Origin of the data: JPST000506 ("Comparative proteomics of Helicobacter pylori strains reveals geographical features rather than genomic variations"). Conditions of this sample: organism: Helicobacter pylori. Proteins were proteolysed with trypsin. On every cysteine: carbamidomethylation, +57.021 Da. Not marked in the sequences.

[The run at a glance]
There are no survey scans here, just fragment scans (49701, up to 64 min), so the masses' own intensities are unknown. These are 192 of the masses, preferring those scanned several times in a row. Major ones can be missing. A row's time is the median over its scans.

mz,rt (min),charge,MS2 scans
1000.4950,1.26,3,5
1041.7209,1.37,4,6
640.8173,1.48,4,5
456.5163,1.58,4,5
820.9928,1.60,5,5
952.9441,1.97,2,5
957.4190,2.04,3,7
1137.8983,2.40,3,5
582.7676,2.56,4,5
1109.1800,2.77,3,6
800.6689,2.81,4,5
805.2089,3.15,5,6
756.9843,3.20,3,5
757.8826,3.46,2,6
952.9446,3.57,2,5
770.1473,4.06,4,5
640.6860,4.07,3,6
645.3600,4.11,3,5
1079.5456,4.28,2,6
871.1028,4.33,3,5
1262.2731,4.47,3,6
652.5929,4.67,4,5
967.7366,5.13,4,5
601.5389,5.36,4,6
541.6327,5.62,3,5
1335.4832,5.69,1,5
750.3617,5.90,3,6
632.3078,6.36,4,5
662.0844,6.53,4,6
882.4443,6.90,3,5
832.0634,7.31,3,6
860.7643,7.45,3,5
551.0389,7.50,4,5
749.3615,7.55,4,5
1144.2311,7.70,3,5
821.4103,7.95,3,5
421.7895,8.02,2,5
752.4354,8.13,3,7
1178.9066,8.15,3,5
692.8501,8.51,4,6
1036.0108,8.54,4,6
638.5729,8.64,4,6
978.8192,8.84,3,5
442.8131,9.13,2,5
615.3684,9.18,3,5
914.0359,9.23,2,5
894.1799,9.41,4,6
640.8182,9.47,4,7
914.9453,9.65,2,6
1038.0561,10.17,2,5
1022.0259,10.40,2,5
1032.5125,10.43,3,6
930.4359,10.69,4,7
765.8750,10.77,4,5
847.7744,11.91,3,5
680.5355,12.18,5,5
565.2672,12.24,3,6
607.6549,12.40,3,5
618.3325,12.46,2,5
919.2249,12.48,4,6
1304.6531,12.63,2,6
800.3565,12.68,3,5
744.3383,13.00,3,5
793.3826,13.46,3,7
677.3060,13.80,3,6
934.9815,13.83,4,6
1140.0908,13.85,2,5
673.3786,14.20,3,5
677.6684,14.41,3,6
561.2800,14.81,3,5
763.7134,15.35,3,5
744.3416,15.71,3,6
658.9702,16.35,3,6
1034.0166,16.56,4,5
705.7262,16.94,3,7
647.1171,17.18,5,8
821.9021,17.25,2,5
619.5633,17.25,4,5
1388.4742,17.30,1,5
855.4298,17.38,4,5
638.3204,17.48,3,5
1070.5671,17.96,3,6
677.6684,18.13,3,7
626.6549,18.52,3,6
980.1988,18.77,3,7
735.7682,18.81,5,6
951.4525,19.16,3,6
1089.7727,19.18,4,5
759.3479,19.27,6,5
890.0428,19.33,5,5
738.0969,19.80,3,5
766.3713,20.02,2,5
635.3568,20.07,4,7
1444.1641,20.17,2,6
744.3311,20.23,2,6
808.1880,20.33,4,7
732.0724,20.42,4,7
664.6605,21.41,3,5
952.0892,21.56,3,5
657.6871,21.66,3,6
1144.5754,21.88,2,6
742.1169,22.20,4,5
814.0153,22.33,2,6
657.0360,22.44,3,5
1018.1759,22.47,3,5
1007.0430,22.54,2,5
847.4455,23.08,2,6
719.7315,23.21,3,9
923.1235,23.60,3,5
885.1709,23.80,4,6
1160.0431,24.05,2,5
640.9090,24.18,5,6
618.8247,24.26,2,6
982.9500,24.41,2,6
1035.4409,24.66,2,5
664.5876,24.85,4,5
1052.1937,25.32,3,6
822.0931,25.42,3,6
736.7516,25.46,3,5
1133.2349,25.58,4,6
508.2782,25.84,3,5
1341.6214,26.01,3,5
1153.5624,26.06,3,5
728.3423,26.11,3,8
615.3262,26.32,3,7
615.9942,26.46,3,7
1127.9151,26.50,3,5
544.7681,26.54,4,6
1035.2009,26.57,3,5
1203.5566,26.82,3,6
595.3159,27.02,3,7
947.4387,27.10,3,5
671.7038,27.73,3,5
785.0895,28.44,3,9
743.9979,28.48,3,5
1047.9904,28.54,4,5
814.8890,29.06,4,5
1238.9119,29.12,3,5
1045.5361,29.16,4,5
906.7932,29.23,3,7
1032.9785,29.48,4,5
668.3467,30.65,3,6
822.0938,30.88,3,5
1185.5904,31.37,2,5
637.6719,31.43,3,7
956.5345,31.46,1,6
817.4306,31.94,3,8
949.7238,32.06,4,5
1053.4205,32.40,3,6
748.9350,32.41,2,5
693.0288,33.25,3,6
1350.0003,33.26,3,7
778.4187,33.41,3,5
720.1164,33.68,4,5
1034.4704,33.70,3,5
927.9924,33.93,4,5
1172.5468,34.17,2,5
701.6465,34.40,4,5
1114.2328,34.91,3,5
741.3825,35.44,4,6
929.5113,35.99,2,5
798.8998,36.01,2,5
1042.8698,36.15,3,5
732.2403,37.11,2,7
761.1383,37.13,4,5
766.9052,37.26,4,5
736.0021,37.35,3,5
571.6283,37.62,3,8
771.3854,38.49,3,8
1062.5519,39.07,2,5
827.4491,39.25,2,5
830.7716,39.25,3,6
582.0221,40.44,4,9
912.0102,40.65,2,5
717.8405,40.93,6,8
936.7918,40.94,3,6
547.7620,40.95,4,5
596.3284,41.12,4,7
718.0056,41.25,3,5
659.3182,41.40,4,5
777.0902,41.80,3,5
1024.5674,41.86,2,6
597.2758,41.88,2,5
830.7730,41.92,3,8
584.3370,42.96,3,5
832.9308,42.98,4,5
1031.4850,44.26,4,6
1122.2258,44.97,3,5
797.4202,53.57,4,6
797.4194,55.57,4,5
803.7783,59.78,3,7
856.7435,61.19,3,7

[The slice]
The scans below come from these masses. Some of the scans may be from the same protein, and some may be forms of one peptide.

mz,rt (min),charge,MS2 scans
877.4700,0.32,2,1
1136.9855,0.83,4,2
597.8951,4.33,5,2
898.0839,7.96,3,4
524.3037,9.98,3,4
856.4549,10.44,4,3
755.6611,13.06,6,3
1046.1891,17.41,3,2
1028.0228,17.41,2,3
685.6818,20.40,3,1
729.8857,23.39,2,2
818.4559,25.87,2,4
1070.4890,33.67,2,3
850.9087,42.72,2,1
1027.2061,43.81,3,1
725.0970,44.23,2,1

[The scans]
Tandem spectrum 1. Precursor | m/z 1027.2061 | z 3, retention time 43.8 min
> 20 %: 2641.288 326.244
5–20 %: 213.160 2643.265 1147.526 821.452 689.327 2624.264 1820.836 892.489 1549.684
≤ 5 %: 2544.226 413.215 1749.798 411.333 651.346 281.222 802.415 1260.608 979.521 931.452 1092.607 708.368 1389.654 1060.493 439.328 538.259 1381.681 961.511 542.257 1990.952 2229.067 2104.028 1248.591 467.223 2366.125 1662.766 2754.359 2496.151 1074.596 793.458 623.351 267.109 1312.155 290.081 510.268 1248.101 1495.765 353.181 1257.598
Annotation:
413.22  y3 +HEK
542.26  y4 +E
689.33  y5 +F
Likeliest peptide: LILIPPSANALGIASICELSEEVFEHEK
Confidence in the match: very low
Competing matches: IILIPPSANALGIASICELSEEVFEHEK, very low; LILIPPSANALGIASLCELSEEVFEHEK, very low
The sequence fits with Ile and with Leu.
Source protein: NADH-quinone oxidoreductase subunit G (F7209_05235, A0ABD6HSG3), if the peptide is right

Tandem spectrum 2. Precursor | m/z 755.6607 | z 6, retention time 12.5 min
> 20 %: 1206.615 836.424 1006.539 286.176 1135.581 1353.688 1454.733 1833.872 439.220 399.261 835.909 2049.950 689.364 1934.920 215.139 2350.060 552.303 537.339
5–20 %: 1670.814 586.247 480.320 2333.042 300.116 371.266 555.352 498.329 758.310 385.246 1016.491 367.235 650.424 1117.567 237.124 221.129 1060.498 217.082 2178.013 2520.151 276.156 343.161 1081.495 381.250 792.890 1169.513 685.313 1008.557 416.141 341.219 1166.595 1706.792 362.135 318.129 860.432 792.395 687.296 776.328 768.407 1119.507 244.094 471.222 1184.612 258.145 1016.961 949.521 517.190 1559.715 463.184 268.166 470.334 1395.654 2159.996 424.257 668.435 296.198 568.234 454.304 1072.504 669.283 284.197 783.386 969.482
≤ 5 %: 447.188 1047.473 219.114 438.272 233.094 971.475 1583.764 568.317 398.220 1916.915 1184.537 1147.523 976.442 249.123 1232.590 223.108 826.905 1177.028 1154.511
Annotation:
976.44  y8
1047.47  y9 +A
1184.54  y10 +H
1559.72  y13 +LFD
1706.79  y14 +F
1060.50  y19^2
776.33  b7
758.31  b7-H2O
233.09  a2
Likeliest peptide: EMNSSNLYMSMSSWCYTHSLDGAGLFLFDHAAEEYEHAK
Confidence in the match: low
Source protein: Bacterial non-heme ferritin (ftnA, P52093), if the peptide is right

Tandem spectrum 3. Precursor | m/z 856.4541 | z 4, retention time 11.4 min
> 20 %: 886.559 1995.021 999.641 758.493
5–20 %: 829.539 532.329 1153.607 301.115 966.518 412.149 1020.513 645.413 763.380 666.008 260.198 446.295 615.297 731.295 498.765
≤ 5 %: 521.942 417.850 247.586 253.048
Annotation:
260.20  y2 +LK
446.30  y4 +SV
1153.61  y9
1995.02  y18
532.33  b5
645.41  b6 +L
758.49  b7 +L
829.54  b8 +A
886.56  b9 +G
999.64  b10 +I
301.12  internal-QGD
Likeliest peptide: APHLLLLAGIQGDEPGGFNAANLFLM[Oxidation]HYSVLK
Confidence in the match: high
Source protein: Purine-nucleoside phosphorylase (HK440_02740, A0AAE7ASV4)

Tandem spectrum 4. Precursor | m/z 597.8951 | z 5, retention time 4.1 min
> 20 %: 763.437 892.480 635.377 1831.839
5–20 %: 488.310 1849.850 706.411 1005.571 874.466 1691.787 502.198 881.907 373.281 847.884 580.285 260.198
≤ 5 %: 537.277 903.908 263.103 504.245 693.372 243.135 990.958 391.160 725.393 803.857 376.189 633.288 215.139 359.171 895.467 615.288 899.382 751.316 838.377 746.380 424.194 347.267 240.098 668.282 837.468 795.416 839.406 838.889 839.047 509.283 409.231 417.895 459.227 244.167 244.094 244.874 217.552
Annotation:
260.20  y2 +LK
373.28  y3 +L
488.31  y4 +D
635.38  y5 +F
706.41  y6 +A
763.44  y7 +G
892.48  y8 +E
1005.57  y9 +I
580.29  b6
693.37  b7 +I
895.47  b9 +TT
1691.79  b16
881.91  b17^2 +A
1849.85  b18 +S
990.96  b19^2 +M
874.47  y8-H2O
1831.84  b18-H2O
215.14  internal-IT
243.14  internal-LE
263.10  internal-FD
376.19  internal-FDL
391.16  internal-GAFD
424.19  internal-SAHQ
Likeliest peptide: GVSAHQITTGEACHLEASMIEGAFDLLK
Confidence in the match: very high
Source protein: Hydrogenase/urease maturation factor HypB (hypB, Q9ZKU8)

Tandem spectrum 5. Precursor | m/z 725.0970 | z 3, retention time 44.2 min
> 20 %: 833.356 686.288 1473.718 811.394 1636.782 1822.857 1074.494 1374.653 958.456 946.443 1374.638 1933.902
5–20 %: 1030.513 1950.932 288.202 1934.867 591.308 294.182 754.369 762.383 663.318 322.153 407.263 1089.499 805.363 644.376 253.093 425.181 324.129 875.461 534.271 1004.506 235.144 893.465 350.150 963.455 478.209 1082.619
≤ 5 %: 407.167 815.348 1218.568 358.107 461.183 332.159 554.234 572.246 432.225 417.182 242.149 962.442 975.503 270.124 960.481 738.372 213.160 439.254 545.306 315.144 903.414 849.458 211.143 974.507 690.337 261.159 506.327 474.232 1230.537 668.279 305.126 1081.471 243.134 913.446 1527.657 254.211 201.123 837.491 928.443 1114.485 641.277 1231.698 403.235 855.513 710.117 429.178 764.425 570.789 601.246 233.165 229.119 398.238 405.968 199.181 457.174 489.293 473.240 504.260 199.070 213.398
Annotation: no ion series assigned
Likeliest peptide: no peptide assigned
Several fragments fit a peptide of similar m/z: DHATFNFLQWYVSEQHEEEVLFK (4+), giving b2 253.09, y2 294.18, b3 324.13, y3 407.26, b4 425.18, b5 572.25, b6 686.29, b7 833.36, y7 893.47, b8 946.44, b9 1074.49, y11 1374.65, y12 1473.72, y13 1636.78, y14 1822.86, y15 1950.93

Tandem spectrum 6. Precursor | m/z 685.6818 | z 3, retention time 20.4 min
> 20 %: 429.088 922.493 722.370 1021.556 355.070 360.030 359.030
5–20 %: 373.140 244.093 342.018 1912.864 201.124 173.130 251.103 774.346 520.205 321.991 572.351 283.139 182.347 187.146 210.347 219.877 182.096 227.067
Annotation:
722.37  y6
922.49  y8 +SL
1021.56  y9 +V
244.09  b2 +DQ
373.14  b3 +E
520.21  b4 +F
227.07  b2-NH3
173.13  internal-IS-CO
201.12  internal-IS
Likeliest peptide: DQEFISNSIVSLGEFIEK
Confidence in the match: high
Source protein: Outer membrane protein assembly factor BamD (bamD, O25930)

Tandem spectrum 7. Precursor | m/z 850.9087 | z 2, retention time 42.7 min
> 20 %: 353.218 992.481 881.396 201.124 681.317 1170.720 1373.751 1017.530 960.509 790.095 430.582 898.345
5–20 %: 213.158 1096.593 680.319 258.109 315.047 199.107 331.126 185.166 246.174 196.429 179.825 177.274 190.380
Annotation: no ion series assigned
Likeliest peptide: no reliable match

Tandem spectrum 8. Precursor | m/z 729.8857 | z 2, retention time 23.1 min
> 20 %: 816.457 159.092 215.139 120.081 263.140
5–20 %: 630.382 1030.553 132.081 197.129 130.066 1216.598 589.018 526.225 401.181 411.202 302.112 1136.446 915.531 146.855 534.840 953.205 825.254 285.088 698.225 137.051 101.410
Annotation:
630.38  y5
816.46  y6 +W
915.53  y7 +V
1030.55  y8 +D
411.20  b3-H2O
526.23  b4-H2O
215.14  a2
302.11  internal-WD
401.18  internal-WDV
159.09  Imm-W
Likeliest peptide: ELWDVWQELIK
Confidence in the match: high
Source protein: 1,4-dihydroxy-6-naphtoate synthase (mqnD, A0ABD7CAJ2)

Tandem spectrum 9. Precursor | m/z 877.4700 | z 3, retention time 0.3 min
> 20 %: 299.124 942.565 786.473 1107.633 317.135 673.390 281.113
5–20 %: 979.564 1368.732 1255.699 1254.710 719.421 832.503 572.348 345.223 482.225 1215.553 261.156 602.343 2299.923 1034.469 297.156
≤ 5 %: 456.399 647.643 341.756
Annotation:
345.22  y3 +GIR
572.35  y5 +NL
719.42  y6 +F
832.50  y7 +L
979.56  y8 +F
1107.63  y9 +Q
1254.71  y10 +F
482.23  b8-NH3^2
Likeliest peptide: YKHTSYSLDPAIFQFLFNLGIR
Confidence in the match: high
Source protein: Outer membrane protein (AM496_06810, A0ABD4B4A8)

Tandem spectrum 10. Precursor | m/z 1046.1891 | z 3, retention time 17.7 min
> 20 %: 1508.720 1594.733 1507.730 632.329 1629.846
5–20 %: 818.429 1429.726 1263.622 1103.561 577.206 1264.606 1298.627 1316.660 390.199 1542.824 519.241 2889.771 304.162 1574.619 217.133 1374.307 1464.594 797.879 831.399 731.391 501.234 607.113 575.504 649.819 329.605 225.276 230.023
Annotation:
390.20  y3 +NEK
519.24  y4 +E
632.33  y5 +L
731.39  y6 +V
818.43  y7 +S
1103.56  y10 +GDL
1507.73  y13 +PFC
1594.73  y14 +S
797.88  y14^2
501.23  y4-H2O
577.21  internal-PFCGD
1508.72  y13 iso1
Likeliest peptide: GHFSLLDSGTSVLLLSPFCGDLSVLENEK picked at isotope +2
Confidence in the match: high
Source protein: Carbamoyltransferase (B0X56_08895, A0ABD6QUS3)

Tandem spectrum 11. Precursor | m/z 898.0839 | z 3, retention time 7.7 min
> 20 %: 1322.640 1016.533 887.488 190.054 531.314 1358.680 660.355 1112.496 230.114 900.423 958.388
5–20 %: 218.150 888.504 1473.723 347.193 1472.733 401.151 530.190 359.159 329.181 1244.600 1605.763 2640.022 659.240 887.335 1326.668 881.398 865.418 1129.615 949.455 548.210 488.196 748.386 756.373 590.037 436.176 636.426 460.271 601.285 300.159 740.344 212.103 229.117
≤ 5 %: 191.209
Annotation:
218.15  y2 +AK
347.19  y3 +E
460.27  y4 +L
531.31  y5 +A
660.36  y6 +E
887.49  y8 +NL
1016.53  y9 +E
1129.62  y10 +L
1358.68  y13 +GGD
1472.73  y14 +N
190.05  b1 +[Acetyl]-M[Oxidation]
548.21  b4 +TQE
329.18  y3-H2O
401.15  b3-H2O
530.19  b4-H2O
659.24  b5-H2O
887.34  b7-H2O
958.39  b8-H2O
212.10  internal-TQ-H2O
229.12  internal-LD
230.11  internal-TQ
300.16  internal-LDA
359.16  internal-TQE
488.20  internal-TQEE
Likeliest peptide: [Acetyl]-M[Oxidation]TQEELDALMNGGDLENLEALEAK
Confidence in the match: very high
Source protein: Chemotaxis protein (HG562_00790, A0AAE7PHN8)

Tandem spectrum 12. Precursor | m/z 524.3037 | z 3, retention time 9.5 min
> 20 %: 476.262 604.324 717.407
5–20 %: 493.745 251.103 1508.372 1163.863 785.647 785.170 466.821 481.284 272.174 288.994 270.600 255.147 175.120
Annotation:
175.12  y1 +R
272.17  y2 +P
476.26  y4 +GF
604.32  y5 +Q
717.41  y6 +L
255.15  y2-NH3
Likeliest peptide: LNAIESLLLQGFPR
Confidence in the match: high
Source protein: Cytosine-specific methyltransferase (RGC53_06595, A0AAW8XF48)

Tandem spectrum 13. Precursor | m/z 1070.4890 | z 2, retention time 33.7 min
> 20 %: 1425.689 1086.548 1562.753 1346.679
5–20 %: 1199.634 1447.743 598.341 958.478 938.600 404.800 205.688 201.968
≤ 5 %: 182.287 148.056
Annotation:
598.34  y4
958.48  y7 +SSW
1086.55  y8 +Q
1199.63  y9 +I
1346.68  y10 +F
1447.74  y11 +T
1562.75  y12 +D
Likeliest peptide: ETDTMDTFIQSSWYFLR
Confidence in the match: high
Source protein: Leucine--tRNA ligase (leuS, Q9ZJ63)

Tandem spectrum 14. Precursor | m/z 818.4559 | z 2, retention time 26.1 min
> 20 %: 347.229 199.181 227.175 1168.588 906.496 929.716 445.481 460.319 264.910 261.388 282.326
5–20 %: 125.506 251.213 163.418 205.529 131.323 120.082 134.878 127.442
Annotation:
347.23  y3 +SLK
906.50  y8
1168.59  y10 +DF
227.18  b2 +LL
199.18  a2
120.08  Imm-F
Likeliest peptide: LLLQDFEM[Oxidation]VALSLK
Confidence in the match: high
Source protein: Serine--tRNA ligase (serS, A0ABD7CET9)

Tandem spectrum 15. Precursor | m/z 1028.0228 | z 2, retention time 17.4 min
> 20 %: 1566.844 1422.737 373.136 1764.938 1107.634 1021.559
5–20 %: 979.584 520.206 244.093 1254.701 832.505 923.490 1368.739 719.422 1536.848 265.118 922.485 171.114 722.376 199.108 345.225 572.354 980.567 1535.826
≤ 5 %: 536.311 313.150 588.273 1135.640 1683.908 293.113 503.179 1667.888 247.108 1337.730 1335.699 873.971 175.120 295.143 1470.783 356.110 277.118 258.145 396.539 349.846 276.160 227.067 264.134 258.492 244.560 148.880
Same neutral mass as scan 6, at another charge, but 3 min earlier. Recurring here: that scan's b2, b3, b4, y6, y8 and y9.
Annotation:
276.16  y2 +EK
536.31  y4 +FI
722.38  y6 +GE
922.49  y8 +SL
1021.56  y9 +V
1335.70  y12 +NSI
1422.74  y13 +S
1535.83  y14 +I
244.09  b2 +DQ
373.14  b3 +E
520.21  b4 +F
258.15  y2-H2O
227.07  b2-NH3
356.11  b3-NH3
503.18  b4-NH3
Likeliest peptide: DQEFISNSIVSLGEFIEK
Confidence in the match: very high
Source protein: Outer membrane protein assembly factor BamD (bamD, O25930)

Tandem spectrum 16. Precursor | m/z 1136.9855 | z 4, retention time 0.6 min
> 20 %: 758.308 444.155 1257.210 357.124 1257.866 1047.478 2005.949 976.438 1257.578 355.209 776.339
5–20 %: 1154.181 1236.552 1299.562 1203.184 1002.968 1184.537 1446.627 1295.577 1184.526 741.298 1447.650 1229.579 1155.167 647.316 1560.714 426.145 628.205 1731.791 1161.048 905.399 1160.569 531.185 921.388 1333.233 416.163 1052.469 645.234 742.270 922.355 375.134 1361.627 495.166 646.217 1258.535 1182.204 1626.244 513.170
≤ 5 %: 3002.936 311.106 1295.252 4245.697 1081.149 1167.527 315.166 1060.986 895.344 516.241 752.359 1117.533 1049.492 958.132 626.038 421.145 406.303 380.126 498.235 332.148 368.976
Annotation:
355.21  y3 +HAK
647.32  y5 +YE
905.40  y7 +EE
976.44  y8 +A
1047.48  y9 +A
1184.54  y10 +H
1299.56  y11 +D
1446.63  y12 +F
1002.97  y18^2
1081.15  y28^3
375.13  b3 +EMN
1257.21  b33^3
357.12  b3-H2O
444.16  b4-H2O
531.19  b5-H2O
645.23  b6-H2O
646.22  b6-NH3
758.31  b7-H2O
921.39  b8-H2O
922.36  b8-NH3
315.17  internal-SNL
Likeliest peptide: EMNSSNLYMSM[Oxidation]SSWCYTHSLDGAGLFLFDHAAEEYEHAK
Confidence in the match: low
Competing matches: EMNSSNLYMSMSSWCYTHSLDGSGLFLFDHAAEEYEHAK, very low; EMNSSNLYM[Oxidation]SMSSWCYTHSLDGAGLFLFDHAAEEYEHAK, very low
Source protein: Bacterial non-heme ferritin (ftnA, P52093), if the peptide is right

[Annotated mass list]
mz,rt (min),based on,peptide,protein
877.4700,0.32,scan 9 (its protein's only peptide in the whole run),YKHTSYSLDPAIFQFLFNLGIR,Outer membrane protein (A0ABD4B4A8) (rests on one peptide)
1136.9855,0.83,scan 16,EMNSSNLYMSM[Oxidation]SSWCYTHSLDGAGLFLFDHAAEEYEHAK (only a guess),"ftnA, if the peptide is right"
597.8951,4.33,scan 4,GVSAHQITTGEACHLEASMIEGAFDLLK,hypB
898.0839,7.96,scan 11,[Acetyl]-M[Oxidation]TQEELDALMNGGDLENLEALEAK,Chemotaxis protein (A0AAE7PHN8)
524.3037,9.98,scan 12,LNAIESLLLQGFPR,Cytosine-specific methyltransferase (A0AAW8XF48)
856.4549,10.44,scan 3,APHLLLLAGIQGDEPGGFNAANLFLM[Oxidation]HYSVLK,Purine-nucleoside phosphorylase (A0AAE7ASV4)
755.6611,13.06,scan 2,EMNSSNLYMSMSSWCYTHSLDGAGLFLFDHAAEEYEHAK (uncertain),"ftnA, if the peptide is right"
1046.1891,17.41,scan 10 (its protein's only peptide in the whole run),GHFSLLDSGTSVLLLSPFCGDLSVLENEK picked at isotope +2,Carbamoyltransferase (A0ABD6QUS3) (rests on one peptide)
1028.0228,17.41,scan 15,DQEFISNSIVSLGEFIEK,bamD
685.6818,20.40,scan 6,DQEFISNSIVSLGEFIEK,bamD
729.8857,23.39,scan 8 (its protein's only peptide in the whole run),ELWDVWQELIK,mqnD (rests on one peptide)
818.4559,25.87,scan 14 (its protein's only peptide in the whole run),LLLQDFEM[Oxidation]VALSLK,serS (rests on one peptide)
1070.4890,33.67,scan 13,ETDTMDTFIQSSWYFLR,leuS
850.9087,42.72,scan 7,not assigned,-
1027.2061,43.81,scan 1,LILIPPSANALGIASICELSEEVFEHEK (only a guess),"NADH-quinone oxidoreductase subunit G (A0ABD6HSG3), if the peptide is right"
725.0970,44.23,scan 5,not assigned,-